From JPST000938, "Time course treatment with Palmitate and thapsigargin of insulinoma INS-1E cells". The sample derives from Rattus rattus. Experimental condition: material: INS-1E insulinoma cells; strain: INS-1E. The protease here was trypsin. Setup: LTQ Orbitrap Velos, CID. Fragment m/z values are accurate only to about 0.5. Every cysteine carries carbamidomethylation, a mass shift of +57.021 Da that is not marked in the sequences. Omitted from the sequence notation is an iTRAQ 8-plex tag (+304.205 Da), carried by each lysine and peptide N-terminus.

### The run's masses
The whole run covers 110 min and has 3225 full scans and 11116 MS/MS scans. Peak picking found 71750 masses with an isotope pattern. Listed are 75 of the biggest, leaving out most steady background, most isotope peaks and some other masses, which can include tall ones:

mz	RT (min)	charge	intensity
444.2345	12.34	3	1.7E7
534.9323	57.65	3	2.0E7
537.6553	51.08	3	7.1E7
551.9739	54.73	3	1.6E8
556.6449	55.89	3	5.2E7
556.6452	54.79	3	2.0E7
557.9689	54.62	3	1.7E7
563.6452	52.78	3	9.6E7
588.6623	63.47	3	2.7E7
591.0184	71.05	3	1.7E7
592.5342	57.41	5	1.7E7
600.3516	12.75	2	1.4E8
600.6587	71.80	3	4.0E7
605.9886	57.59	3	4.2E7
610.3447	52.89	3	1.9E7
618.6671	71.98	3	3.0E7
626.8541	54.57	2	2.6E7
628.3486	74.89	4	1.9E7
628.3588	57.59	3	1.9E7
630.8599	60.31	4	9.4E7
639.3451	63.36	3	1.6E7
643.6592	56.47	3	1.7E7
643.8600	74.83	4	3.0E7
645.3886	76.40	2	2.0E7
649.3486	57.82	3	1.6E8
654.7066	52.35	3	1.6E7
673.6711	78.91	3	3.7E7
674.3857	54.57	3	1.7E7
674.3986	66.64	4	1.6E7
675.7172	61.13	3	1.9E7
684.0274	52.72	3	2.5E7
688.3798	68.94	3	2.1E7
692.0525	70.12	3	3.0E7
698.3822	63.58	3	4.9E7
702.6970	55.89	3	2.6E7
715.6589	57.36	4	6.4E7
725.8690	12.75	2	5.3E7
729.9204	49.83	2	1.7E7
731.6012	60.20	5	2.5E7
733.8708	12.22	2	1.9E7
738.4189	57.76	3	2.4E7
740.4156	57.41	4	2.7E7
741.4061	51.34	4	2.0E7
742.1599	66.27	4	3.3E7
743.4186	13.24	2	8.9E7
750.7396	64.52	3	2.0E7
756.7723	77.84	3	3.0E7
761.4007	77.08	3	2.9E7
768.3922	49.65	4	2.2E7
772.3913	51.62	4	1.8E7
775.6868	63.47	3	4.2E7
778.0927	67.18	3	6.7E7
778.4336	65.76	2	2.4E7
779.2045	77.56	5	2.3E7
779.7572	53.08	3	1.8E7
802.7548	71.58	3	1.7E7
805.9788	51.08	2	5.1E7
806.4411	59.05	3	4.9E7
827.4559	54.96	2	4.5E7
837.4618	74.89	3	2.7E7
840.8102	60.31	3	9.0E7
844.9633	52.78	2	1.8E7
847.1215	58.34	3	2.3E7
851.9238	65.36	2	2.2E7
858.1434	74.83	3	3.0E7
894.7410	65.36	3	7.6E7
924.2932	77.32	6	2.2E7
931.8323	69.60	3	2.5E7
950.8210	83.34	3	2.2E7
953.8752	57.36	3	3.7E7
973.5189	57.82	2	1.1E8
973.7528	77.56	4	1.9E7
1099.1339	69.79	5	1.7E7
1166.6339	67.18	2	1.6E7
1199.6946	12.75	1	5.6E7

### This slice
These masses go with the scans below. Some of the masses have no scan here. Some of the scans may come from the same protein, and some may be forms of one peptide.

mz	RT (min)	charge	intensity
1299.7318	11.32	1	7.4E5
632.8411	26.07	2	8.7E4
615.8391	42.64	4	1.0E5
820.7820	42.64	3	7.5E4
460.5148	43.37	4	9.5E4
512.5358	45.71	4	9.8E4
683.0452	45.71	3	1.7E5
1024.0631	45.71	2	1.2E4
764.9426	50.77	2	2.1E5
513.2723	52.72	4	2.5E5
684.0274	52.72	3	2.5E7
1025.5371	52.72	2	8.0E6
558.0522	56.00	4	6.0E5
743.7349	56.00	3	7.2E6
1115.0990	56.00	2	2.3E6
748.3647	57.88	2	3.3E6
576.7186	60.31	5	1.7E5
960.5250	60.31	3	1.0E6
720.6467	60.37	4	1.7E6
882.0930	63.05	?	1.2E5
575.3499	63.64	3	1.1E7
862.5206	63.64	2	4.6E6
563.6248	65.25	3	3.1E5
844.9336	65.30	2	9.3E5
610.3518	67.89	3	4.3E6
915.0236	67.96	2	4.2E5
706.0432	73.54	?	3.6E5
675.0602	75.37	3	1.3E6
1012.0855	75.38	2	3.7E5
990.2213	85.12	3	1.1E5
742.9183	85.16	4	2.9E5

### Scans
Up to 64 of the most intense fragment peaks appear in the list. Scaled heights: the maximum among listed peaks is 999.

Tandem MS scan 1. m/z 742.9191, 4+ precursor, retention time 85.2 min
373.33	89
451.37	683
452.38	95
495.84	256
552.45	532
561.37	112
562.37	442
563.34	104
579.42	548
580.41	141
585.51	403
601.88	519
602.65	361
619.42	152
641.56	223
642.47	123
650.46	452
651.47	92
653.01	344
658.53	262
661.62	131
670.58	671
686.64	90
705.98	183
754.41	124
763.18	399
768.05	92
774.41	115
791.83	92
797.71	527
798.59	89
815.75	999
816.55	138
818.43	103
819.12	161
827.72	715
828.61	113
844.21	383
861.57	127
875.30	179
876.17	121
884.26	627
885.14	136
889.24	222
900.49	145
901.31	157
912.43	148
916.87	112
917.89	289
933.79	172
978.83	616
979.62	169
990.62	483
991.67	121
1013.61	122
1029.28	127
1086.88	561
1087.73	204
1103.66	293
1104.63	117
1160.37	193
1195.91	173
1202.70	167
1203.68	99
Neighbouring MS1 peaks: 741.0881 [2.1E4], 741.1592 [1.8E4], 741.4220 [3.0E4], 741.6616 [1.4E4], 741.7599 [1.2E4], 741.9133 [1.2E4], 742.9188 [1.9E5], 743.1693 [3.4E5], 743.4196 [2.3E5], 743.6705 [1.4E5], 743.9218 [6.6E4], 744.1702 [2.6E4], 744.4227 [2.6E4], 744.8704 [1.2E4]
Annotated peaks:
y1 +K 451.37
y2 +Q 579.42
y3 +A 650.46
y4 +F 797.71
y5 +D 912.43
y6 +T 1013.61
y7(2+) +R 585.51
y9(2+) +GL 670.58
y10(2+) +A 705.98
y11(2+) +N 763.18
y12(2+) +E 827.72
y13(2+) +L 884.26
y14(2+) +V 933.79
b3 +SNL 619.42
b5 +LE 861.57
b6 +E 990.62
b7 +L 1103.66
b8 +V 1202.70
b12(2+) 815.75
b13(2+) +G 844.21
b14(2+) +L 900.49
b15(2+) +R 978.83
b16(2+) +T 1029.28
b17(2+) +D 1086.88
b18(2+) +F 1160.37
b19(2+) +A 1195.91
y2-18 561.37
y12(3+) or b7(2+) 552.45
y1 isotope 452.38
y2 isotope 580.41
y3 isotope 651.47
y4 isotope 798.59
b6 isotope 991.67
b7 isotope 1104.63
b8 isotope 1203.68
Plausible peptides:
1) SNLLEELVLENAGLRTDFAQK (0.99)
Protein: Capping protein regulator and myosin 1 linker 1 (Carmil1, A0A8I6A2B1, Rattus norvegicus)

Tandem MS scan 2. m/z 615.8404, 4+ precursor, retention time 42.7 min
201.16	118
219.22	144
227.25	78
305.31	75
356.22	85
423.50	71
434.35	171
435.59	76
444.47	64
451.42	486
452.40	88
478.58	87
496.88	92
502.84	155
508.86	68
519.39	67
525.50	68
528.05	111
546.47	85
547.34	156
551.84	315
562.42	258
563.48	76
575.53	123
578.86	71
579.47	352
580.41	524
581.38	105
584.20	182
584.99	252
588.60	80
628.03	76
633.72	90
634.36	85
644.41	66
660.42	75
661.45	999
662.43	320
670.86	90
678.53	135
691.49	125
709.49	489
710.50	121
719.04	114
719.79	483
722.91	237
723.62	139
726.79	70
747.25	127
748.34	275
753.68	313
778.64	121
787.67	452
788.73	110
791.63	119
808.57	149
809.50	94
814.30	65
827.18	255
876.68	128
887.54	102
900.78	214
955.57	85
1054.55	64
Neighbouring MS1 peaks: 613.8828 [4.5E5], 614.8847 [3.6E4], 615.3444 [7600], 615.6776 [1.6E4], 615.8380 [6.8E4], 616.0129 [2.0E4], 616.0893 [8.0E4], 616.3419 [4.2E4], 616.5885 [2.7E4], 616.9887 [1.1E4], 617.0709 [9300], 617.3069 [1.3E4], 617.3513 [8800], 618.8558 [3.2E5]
Annotated peaks:
y1 +K 451.42
y2 +E 580.41
y3 +E 709.49
y4 +V 808.57
y5 +M(ox) 955.57
y5(2+) 478.58
y7(2+) +GK 722.91
y8(2+) +E 787.67
y8(3+) 525.50
y10(2+) +PE 900.78
b1 +E 434.35
b2 +L 547.34
b3 +N 661.45
b5 +PE 887.54
b6(2+) +E 508.86
b8(2+) +GK 753.68
b9(2+) +M(ox) 827.18
b10(2+) +V 876.68
y2-18 562.42
y3-18 691.49
y8-18(2+) 778.64
b3-17 644.41
a2 519.39
y1 isotope 452.40
y2 isotope 581.38
b3 isotope 662.43
y3 isotope 710.50
y4 isotope 809.50
Plausible peptides:
1) ELNPEEGKM(ox)VEEK (0.99)
Protein: Microtubule-actin cross-linking factor 1 (Macf1, D3ZHV2, Rattus norvegicus)

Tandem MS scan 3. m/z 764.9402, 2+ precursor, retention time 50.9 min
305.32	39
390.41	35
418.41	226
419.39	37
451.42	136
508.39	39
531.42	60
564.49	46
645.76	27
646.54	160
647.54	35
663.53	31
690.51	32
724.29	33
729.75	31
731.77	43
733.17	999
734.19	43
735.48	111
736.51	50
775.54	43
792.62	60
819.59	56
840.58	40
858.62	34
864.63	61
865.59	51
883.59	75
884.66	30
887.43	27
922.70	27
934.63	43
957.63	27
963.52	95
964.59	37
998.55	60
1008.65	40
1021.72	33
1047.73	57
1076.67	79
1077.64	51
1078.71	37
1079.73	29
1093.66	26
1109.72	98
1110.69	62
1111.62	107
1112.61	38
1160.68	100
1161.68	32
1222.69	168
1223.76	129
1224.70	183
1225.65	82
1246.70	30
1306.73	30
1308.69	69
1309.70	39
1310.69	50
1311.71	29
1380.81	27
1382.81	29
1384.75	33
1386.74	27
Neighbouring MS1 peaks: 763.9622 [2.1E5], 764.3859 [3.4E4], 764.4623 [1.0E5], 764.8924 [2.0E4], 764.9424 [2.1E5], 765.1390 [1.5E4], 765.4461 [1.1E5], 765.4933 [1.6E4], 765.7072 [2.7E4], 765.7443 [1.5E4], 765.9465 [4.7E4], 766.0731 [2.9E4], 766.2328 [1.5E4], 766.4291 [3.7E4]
Annotated peaks:
y1 +K 451.42
y2 +G 508.39
y5 +EM(ox)V 883.59
y6 +D 998.55
y7 +I 1111.62
b1 +L 418.41
b2 +I 531.42
b3 +D 646.54
b4 +E 775.54
b5 +M(ox) 922.70
b6 +V 1021.72
b7 +G 1078.71
y7-18 1093.66
a1 390.41
b1 isotope 419.39
b3 isotope 647.54
y5 isotope 884.66
b7 isotope 1079.73
y7 isotope 1112.61
Plausible peptides:
1) LIDEM(ox)VGK (0.80)
Protein: Protein XRP2 (Rp2, A6JZU2, Rattus norvegicus), if the peptide is right

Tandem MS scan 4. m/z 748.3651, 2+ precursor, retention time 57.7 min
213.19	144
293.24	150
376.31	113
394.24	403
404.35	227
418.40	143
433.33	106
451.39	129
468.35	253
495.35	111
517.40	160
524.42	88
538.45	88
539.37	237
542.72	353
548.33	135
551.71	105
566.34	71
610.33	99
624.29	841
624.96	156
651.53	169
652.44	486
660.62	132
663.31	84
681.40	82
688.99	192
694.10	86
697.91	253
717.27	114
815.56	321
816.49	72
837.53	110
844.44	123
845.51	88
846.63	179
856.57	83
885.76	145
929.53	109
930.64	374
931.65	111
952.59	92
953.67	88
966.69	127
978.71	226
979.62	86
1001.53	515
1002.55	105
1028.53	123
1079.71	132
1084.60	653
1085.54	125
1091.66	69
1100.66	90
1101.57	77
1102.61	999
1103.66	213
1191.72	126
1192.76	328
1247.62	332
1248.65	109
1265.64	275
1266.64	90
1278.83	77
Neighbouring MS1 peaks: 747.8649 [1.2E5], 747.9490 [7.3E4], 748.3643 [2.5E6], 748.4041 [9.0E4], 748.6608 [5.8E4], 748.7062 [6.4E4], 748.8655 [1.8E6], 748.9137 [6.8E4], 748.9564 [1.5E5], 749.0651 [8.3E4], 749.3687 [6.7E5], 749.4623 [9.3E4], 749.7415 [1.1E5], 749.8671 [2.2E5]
Annotated peaks: none
Plausible peptides: no peptide assigned

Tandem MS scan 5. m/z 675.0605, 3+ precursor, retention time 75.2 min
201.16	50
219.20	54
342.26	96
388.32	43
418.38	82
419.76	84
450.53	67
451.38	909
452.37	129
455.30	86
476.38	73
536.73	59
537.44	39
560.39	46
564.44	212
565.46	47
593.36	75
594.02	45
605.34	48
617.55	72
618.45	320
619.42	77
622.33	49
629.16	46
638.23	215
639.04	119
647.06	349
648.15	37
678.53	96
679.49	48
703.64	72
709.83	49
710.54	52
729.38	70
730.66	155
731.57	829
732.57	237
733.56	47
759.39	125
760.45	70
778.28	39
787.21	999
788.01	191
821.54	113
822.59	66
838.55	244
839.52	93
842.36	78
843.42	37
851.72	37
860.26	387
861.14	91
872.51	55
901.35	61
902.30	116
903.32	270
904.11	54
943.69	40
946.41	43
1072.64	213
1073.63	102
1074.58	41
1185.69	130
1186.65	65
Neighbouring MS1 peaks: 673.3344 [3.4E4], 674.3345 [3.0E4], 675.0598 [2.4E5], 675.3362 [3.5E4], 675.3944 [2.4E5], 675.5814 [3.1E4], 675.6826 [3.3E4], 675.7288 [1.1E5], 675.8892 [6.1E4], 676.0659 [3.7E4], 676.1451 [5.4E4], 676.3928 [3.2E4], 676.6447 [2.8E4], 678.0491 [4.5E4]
Annotated peaks:
y1 +K 451.38
y2 +L 564.44
y3 +N 678.53
y4 +C 838.55
y4(2+) 419.76
y5(2+) +L 476.38
y8(2+) +PDE 647.06
b1 +L 418.38
b3 +TV 618.45
b4 +L 731.57
b6 +PD 943.69
b7 +E 1072.64
b8 +L 1185.69
b8(2+) 593.36
b10(2+) +CN 730.66
b11(2+) +L 787.21
y4-17 821.54
y1 isotope 452.37
y2 isotope 565.46
b3 isotope 619.42
y3 isotope 679.49
b4 isotope 732.57
y4-17 isotope 822.59
y4 isotope 839.52
b7 isotope 1073.63
b8 isotope 1186.65
Plausible peptides:
1) LTVLPDELCNLK (0.99)
Protein: Leucine-rich repeat-containing protein 57 (Lrrc57, Q5FVI3, Rattus norvegicus)

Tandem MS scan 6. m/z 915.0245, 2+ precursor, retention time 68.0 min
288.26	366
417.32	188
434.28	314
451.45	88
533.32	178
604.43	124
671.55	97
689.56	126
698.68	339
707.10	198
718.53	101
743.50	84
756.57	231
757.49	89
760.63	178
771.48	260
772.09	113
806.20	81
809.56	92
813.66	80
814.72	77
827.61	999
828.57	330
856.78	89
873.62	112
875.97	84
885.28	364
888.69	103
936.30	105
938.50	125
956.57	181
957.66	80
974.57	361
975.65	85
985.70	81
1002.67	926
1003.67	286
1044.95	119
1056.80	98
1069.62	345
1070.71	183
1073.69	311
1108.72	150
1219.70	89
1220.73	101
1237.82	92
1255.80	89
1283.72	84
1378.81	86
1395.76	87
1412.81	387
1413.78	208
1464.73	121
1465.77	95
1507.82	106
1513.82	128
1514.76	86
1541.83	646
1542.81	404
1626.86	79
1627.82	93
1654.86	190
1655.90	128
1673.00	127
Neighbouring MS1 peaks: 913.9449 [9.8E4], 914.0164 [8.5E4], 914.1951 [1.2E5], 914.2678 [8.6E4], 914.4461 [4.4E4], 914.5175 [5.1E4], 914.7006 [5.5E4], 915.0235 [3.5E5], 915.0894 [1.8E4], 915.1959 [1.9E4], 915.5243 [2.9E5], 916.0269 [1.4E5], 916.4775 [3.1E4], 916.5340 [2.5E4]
Annotated peaks:
y2 +LR 288.26
y3 +E 417.32
y6 +PLE 756.57
y7 +A 827.61
y8 +E 956.57
y9 +L 1069.62
y12 +VAR 1395.76
y12(2+) 698.68
b1 +E 434.28
b2 +V 533.32
b3 +A 604.43
b4 +R 760.63
b5 +L 873.62
b6 +E 1002.67
b7 +A 1073.69
b9 +PL 1283.72
b10 +E 1412.81
b10(2+) 707.10
b11 +E 1541.83
b11(2+) 771.48
b12 +L 1654.86
y7-18 809.56
y8-18 938.50
y12-17 1378.81
y12-18(2+) 689.56
b4-17 743.50
b6-17 985.70
a9 1255.80
a12 1626.86
y6 isotope 757.49
y7 isotope 828.57
y8 isotope 957.66
b6 isotope 1003.67
y9 isotope 1070.71
b10 isotope 1413.78
b11 isotope 1542.81
b12 isotope 1655.90
Plausible peptides:
1) EVARLEAPLEELR (0.99)
Protein: 26S proteasome non-ATPase regulatory subunit 5 (Psmd5, G3V8G2, Rattus norvegicus)

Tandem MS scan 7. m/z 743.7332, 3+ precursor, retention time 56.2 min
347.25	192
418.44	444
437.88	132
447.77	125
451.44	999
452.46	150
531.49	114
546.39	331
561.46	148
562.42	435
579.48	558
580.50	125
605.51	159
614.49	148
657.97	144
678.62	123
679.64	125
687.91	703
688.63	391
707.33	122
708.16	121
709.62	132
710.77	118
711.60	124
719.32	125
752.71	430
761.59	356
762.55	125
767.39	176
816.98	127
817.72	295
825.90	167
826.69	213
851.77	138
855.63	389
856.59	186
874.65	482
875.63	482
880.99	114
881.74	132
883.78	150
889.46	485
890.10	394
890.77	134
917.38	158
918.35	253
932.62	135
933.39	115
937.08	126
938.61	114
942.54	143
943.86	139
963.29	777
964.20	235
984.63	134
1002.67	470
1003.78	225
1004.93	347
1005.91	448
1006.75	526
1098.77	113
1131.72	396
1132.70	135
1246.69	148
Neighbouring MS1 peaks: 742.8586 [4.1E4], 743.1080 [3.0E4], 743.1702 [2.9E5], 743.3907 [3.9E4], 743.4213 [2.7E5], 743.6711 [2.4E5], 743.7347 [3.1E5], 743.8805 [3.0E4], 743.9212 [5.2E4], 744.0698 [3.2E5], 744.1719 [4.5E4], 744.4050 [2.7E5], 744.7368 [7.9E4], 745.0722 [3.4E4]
Annotated peaks:
y1 +K 451.44
y2 +Q 579.48
y4 +EF 855.63
y5 +E 984.63
y6 +N 1098.77
y8(2+) +QE 678.62
b1 +L 418.44
b2 +Q 546.39
b4 +SQ 761.59
b5 +L 874.65
b6 +Q 1002.67
b7 +E 1131.72
b9(2+) +NE 687.91
b10(2+) +E 752.71
b12(2+) +FQ 890.10
y2-18 561.46
b11-18(2+) 816.98
a3 605.51
y7(2+) or b8-18(2+) 614.49
y1 isotope 452.46
y2 isotope 580.50
b4 isotope 762.55
b6 isotope 1003.78
b7 isotope 1132.70
Plausible peptides:
1) LQSQLQENEEFQK (0.99)
Protein: Microtubule-actin cross-linking factor 1 (Macf1, D3ZHV2, Rattus norvegicus)

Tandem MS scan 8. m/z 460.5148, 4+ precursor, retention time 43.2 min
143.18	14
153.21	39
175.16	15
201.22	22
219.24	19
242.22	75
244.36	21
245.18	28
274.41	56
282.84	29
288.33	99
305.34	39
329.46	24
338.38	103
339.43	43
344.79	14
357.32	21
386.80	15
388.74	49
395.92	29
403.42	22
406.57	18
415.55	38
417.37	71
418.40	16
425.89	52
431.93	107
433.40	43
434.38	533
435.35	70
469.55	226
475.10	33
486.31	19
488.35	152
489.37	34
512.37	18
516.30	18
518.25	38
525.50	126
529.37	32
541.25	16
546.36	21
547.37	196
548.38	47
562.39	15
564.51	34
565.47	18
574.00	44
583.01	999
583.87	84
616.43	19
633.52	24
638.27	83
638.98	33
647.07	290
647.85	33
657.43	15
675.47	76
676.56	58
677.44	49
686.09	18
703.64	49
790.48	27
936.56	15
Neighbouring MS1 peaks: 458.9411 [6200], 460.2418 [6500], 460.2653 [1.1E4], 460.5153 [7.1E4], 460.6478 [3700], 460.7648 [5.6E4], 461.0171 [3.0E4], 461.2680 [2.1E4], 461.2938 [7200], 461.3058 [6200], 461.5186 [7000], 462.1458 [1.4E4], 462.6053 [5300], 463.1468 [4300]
Annotated peaks:
y2 +LR 288.33
y3 +E 417.37
y4 +A 488.35
y6(2+) +EK 525.50
y7(2+) +D 583.01
y8(2+) +Q 647.07
y8(3+) 431.93
y9(3+) +L 469.55
b1 +E 434.38
b2 +L 547.37
b3 +Q 675.47
b3(2+) 338.38
b4 +D 790.48
b2-18 529.37
y8-18(2+) or y8-17(2+) 638.27
y3 isotope 418.40
b1 isotope 435.35
y4 isotope 489.37
b2 isotope 548.38
Plausible peptides:
1) ELQDEKAELR (0.99)
Protein: RUN and FYVE domain-containing protein 1 (Rufy1, F1LR42, Rattus norvegicus)

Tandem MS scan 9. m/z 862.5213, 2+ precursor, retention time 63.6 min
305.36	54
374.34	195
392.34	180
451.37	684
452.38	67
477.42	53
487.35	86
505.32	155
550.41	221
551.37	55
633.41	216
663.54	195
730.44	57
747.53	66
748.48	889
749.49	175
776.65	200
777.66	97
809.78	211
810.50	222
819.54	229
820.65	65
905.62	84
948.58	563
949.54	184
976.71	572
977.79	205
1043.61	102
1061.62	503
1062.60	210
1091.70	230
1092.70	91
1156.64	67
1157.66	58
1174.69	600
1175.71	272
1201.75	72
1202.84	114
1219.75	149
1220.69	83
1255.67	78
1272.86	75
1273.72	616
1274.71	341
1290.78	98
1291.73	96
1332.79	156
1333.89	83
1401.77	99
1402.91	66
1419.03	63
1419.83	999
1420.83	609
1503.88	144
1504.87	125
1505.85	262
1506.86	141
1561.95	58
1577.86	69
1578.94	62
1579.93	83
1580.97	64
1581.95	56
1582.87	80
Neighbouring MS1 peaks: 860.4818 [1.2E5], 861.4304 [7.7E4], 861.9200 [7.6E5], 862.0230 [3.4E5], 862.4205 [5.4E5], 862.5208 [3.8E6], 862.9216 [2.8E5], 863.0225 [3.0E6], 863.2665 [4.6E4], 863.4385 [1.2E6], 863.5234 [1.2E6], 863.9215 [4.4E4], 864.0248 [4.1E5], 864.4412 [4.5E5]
Annotated peaks:
y1 +K 451.37
y2 +V 550.41
y3 +L 663.54
y4 +L 776.65
y5 +E 905.62
y6 +A 976.71
y7 +D 1091.70
y8 +Q 1219.75
y9 +I 1332.79
b1 +S 392.34
b2 +I 505.32
b3 +Q 633.41
b4 +D 748.48
b5 +A 819.54
b6 +E 948.58
b7 +L 1061.62
b8 +L 1174.69
b9 +V 1273.72
y8-18 1201.75
y8-17 1202.84
b2-18 487.35
b4-18 730.44
b7-18 1043.61
b8-18 1156.64
b9-18 1255.67
a2 477.42
y1 isotope 452.38
y2 isotope 551.37
b4 isotope 749.49
y4 isotope 777.66
b5 isotope 820.65
b6 isotope 949.54
y6 isotope 977.79
b7 isotope 1062.60
y7 isotope 1092.70
b8 isotope 1175.71
y8 isotope 1220.69
b9 isotope 1274.71
y9 isotope 1333.89
Plausible peptides:
1) SIQDAELLVK (0.99)
Protein: Microtubule-actin cross-linking factor 1 (Macf1, D3ZHV2, Rattus norvegicus)

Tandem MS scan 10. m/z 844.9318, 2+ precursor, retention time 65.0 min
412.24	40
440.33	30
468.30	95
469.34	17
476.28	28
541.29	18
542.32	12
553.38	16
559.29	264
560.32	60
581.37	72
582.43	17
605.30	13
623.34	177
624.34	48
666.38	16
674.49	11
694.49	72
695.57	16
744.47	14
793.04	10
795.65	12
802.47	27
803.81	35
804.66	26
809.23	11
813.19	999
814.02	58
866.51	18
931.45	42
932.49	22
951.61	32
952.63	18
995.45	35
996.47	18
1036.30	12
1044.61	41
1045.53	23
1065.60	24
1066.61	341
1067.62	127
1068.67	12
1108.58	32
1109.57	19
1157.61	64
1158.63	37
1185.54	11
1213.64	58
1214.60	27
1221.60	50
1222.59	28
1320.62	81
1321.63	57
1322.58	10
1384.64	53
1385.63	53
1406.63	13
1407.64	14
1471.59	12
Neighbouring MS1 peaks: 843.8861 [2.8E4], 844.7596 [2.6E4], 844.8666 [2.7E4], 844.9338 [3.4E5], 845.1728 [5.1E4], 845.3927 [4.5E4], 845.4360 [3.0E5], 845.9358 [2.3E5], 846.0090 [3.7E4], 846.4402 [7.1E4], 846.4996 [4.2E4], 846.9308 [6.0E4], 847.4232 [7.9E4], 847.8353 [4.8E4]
Annotated peaks:
y4 476.28
y5 +F 623.34
y8 +EQD 995.45
y9 +L 1108.58
y10 +L 1221.60
b1 +Y 468.30
b2 +L 581.37
b3 +L 694.49
b5 +EQ 951.61
b6 +D 1066.61
b7 +F 1213.64
a1 440.33
b1 isotope 469.34
b2 isotope 582.43
y5 isotope 624.34
b3 isotope 695.57
b5 isotope 952.63
y8 isotope 996.47
b6 isotope 1067.62
y9 isotope 1109.57
b7 isotope 1214.60
y10 isotope 1222.59
Plausible peptides:
1) YLLEQDFPGM(ox)R (0.99)
Protein: EH domain-containing protein 3 (Ehd3, Q8R491, Rattus norvegicus)

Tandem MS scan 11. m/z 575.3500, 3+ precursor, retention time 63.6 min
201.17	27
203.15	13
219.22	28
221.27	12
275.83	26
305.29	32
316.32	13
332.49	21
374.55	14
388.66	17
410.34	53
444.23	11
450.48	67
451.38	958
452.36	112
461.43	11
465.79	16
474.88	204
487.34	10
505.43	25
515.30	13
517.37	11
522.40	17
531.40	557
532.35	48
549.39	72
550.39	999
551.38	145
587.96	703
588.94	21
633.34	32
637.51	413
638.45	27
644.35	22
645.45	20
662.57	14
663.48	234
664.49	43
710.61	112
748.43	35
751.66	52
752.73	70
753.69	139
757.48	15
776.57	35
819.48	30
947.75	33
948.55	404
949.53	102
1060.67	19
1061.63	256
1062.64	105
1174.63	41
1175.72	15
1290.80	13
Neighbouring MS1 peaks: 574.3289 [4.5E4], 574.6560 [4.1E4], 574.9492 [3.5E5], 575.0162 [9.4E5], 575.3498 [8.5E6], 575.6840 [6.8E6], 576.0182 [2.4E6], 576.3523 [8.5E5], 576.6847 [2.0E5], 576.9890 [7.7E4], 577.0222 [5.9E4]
Same neutral mass as scan 9, at another charge and at about the same time. Recurring here: that scan's b5, b6, b7, b8, y1, y2, y3 and y4.
Annotated peaks:
y1 +K 451.38
y2 +V 550.39
y2(2+) 275.83
y3 +L 663.48
y3(2+) 332.49
y4 +L 776.57
b2 +SI 505.43
b3 +Q 633.34
b4 +D 748.43
b5 +A 819.48
b5(2+) 410.34
b6 +E 948.55
b6(2+) 474.88
b7 +L 1061.63
b7(2+) 531.40
b8 +L 1174.63
b8(2+) 587.96
b9(2+) +V 637.51
y1 isotope 452.36
y2 isotope 551.38
y3 isotope 664.49
b6 isotope 949.53
b7 isotope 1062.64
b8 isotope 1175.72
Plausible peptides:
1) SIQDAELLVK (0.99)
Protein: Microtubule-actin cross-linking factor 1 (Macf1, D3ZHV2, Rattus norvegicus)

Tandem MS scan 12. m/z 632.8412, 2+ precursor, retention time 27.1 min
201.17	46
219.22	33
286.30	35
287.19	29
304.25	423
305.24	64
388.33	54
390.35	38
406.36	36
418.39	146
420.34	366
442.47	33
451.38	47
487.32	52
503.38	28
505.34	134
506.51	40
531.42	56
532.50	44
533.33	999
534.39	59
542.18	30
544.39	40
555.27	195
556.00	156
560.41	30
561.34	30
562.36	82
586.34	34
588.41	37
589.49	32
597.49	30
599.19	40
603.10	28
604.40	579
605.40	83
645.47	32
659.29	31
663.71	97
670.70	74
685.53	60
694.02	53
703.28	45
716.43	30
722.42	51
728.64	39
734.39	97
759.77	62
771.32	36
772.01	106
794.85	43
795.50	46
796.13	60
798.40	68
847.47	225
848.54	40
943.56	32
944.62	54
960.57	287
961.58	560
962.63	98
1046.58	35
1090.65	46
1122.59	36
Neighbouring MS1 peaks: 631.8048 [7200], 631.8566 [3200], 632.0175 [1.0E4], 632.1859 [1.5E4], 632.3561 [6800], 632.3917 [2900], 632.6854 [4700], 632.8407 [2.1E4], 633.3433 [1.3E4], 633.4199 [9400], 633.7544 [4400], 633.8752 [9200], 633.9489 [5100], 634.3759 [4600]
Annotated peaks:
y2 +ER 304.25
y6 734.39
y7 +L 847.47
b1 +L 418.39
b2 +L 531.42
b3 +N 645.47
b6 +NSD 961.58
b7 +E 1090.65
y2-18 286.30
y6-18 716.43
b6-18 943.56
b6-17 944.62
a1 390.35
a2 503.38
y7 isotope 848.54
b6 isotope 962.63
Plausible peptides:
1) LLNNSDER (0.99)
Protein: AT-rich interactive domain-containing protein 4B (Arid4b, Q9JKB5, Rattus norvegicus)

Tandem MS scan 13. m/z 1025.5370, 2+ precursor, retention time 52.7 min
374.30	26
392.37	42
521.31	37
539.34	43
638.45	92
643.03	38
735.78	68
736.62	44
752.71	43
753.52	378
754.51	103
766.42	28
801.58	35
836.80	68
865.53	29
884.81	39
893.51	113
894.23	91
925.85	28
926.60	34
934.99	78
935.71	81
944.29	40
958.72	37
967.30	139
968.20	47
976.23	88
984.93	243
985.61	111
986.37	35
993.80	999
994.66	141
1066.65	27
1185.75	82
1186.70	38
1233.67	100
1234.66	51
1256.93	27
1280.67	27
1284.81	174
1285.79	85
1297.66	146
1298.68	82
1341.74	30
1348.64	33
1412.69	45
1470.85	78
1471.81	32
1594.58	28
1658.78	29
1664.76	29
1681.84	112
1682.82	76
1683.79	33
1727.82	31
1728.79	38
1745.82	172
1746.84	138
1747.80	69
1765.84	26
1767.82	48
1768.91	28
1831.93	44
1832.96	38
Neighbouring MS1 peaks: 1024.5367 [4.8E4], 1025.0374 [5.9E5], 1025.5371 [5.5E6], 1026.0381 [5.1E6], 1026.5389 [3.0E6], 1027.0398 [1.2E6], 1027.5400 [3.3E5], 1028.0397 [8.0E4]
Annotated peaks:
y7 766.42
y8 +V 865.53
y9 +K 1297.66
y10 +D 1412.69
y12 +FV 1658.78
b1 +S 392.37
b2 +F 539.34
b3 +V 638.45
b4 +D 753.52
b5 +K 1185.75
b6 +V 1284.81
b7 +G 1341.74
b8 +E 1470.85
b11(2+) +SNN 893.51
b12(2+) +M(ox) 967.30
y9-17 1280.67
b2-18 521.31
b4 isotope 754.51
b5 isotope 1186.70
b6 isotope 1285.79
y9 isotope 1298.68
b8 isotope 1471.81
Plausible peptides:
1) SFVDKVGESNNM(ox)V (0.99)
Protein: Golgi transport 1B (Golt1b, B0BNB0, Rattus norvegicus)

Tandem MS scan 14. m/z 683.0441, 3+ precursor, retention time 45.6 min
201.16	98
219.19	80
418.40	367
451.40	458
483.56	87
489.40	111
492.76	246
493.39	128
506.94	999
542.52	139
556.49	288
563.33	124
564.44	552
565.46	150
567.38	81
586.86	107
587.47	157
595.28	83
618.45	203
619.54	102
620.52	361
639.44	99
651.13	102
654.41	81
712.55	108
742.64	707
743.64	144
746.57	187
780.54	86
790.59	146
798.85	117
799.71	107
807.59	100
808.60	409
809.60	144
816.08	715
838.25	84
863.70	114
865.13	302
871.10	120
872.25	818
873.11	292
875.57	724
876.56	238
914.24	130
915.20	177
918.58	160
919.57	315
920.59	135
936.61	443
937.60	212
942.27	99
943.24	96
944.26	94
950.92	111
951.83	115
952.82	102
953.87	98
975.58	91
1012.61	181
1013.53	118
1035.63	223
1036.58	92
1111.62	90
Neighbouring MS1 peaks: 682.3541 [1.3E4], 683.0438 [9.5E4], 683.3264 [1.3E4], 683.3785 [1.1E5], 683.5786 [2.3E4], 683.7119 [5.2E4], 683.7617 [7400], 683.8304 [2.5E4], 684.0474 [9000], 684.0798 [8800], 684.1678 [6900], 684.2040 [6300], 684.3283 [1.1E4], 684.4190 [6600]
Annotated peaks:
y1 +K 451.40
y2 +L 564.44
y4 +ED 808.60
y5 +Q 936.61
y6 +V 1035.63
y7(2+) +H 586.86
b1 +I 418.40
b2 +A 489.40
b3 +E 618.45
b4 +Q 746.57
b5 +E 875.57
b6 +H 1012.61
b6(2+) 506.94
b7 +V 1111.62
b7(2+) 556.49
b8(2+) +Q 620.52
b10(2+) +ED 742.64
y5-18 918.58
y5-17 919.57
y2 isotope 565.46
b3 isotope 619.54
y4 isotope 809.60
b5 isotope 876.56
y5-17 isotope 920.59
y5 isotope 937.60
b6 isotope 1013.53
y6 isotope 1036.58
Plausible peptides:
1) IAEQEHVQEDLK (0.99)
Protein: Microtubule-actin cross-linking factor 1 (Macf1, D3ZHV2, Rattus norvegicus)

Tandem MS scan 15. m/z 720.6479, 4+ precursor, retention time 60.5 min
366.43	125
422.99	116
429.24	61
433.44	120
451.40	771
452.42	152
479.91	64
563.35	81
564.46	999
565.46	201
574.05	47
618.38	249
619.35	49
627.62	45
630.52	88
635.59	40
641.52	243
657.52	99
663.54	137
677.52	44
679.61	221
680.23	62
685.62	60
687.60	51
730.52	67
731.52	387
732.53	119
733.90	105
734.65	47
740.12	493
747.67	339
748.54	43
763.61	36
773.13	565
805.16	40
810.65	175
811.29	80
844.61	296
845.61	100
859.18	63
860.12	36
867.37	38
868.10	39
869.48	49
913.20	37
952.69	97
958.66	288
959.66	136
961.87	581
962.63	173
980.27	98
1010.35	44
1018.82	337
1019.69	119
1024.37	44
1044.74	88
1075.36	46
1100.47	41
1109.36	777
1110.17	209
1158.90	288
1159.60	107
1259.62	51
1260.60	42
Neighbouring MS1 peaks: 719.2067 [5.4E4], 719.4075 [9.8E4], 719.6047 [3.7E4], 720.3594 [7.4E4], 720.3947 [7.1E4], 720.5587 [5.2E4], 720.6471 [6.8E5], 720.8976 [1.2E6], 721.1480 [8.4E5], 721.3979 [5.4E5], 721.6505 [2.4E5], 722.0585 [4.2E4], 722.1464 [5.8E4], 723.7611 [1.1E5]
Annotated peaks:
y1 +K 451.40
y2 +L 564.46
y3 +V 663.54
y8(2+) 630.52
y10(2+) +PH 747.67
y11(2+) +D 805.16
y12(2+) +E 869.48
y13(2+) +S 913.20
y14(2+) +P 961.87
y14(3+) 641.52
y15(2+) +N 1018.82
y15(3+) 679.61
y16(2+) +I 1075.36
b1 +Q 433.44
b3 +GQ 618.38
b4 +I 731.52
b4(2+) 366.43
b5 +I 844.61
b5(2+) 422.99
b6 +N 958.66
b12(2+) 811.29
b15(2+) +LPQ 980.27
b16(2+) +E 1044.74
b17(2+) +E 1109.36
b18(2+) +V 1158.90
y14-18(2+) 952.69
y1 isotope 452.42
y2 isotope 565.46
b3 isotope 619.35
b4 isotope 732.53
b5 isotope 845.61
b6 isotope 959.66
Plausible peptides:
1) QGQIINPSEDPHLPQEEVLK (0.99)
Protein: 2-oxoisovalerate dehydrogenase subunit alpha, mitochondrial (Bckdha, P11960, Rattus norvegicus)

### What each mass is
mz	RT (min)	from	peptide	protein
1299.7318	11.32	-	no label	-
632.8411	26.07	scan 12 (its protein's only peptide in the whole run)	LLNNSDER	Arid4b (rests on one peptide)
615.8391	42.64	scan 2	ELNPEEGKM(ox)VEEK	Macf1
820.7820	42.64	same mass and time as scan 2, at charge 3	ELNPEEGKM(ox)VEEK	Macf1
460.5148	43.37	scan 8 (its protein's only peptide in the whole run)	ELQDEKAELR	Rufy1 (rests on one peptide)
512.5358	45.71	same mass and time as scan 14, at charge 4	IAEQEHVQEDLK	Macf1
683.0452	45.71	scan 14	IAEQEHVQEDLK	Macf1
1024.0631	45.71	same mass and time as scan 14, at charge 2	IAEQEHVQEDLK	Macf1
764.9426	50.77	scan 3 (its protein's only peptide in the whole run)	LIDEM(ox)VGK (uncertain)	Rp2, if the peptide is right (rests on one peptide)
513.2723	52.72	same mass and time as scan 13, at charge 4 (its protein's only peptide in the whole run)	SFVDKVGESNNM(ox)V	Golt1b (rests on one peptide)
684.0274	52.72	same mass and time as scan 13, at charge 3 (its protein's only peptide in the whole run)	SFVDKVGESNNM(ox)V	Golt1b (rests on one peptide)
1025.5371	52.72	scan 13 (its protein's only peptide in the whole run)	SFVDKVGESNNM(ox)V	Golt1b (rests on one peptide)
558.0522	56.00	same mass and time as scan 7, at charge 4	LQSQLQENEEFQK	Macf1
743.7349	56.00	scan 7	LQSQLQENEEFQK	Macf1
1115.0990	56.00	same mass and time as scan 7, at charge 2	LQSQLQENEEFQK	Macf1
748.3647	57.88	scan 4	no label	-
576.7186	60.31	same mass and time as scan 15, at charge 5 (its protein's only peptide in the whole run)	QGQIINPSEDPHLPQEEVLK	Bckdha (rests on one peptide)
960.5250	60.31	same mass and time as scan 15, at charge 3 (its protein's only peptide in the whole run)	QGQIINPSEDPHLPQEEVLK	Bckdha (rests on one peptide)
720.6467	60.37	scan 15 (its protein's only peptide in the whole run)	QGQIINPSEDPHLPQEEVLK	Bckdha (rests on one peptide)
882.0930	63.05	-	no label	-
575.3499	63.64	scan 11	SIQDAELLVK	Macf1
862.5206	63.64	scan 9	SIQDAELLVK	Macf1
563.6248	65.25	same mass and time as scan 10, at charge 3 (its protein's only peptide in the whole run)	YLLEQDFPGM(ox)R	Ehd3 (rests on one peptide)
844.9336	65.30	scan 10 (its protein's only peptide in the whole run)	YLLEQDFPGM(ox)R	Ehd3 (rests on one peptide)
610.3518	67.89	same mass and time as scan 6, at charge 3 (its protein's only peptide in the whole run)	EVARLEAPLEELR	Psmd5 (rests on one peptide)
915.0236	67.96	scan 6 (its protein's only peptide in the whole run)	EVARLEAPLEELR	Psmd5 (rests on one peptide)
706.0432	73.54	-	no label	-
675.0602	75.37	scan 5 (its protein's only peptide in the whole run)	LTVLPDELCNLK	Lrrc57 (rests on one peptide)
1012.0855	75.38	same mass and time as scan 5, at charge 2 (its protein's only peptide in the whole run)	LTVLPDELCNLK	Lrrc57 (rests on one peptide)
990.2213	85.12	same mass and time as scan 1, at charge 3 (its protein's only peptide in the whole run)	SNLLEELVLENAGLRTDFAQK	Carmil1 (rests on one peptide)
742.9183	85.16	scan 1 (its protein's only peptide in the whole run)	SNLLEELVLENAGLRTDFAQK	Carmil1 (rests on one peptide)

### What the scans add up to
- Scans 2, 7, 9, 11 and 14: 4 peptides of Microtubule-actin cross-linking factor 1 (Macf1, D3ZHV2, Rattus norvegicus). These scans cover residues 1091-1102, 1165-1174, 2767-2779 and 3891-3903 of its 5430 residues.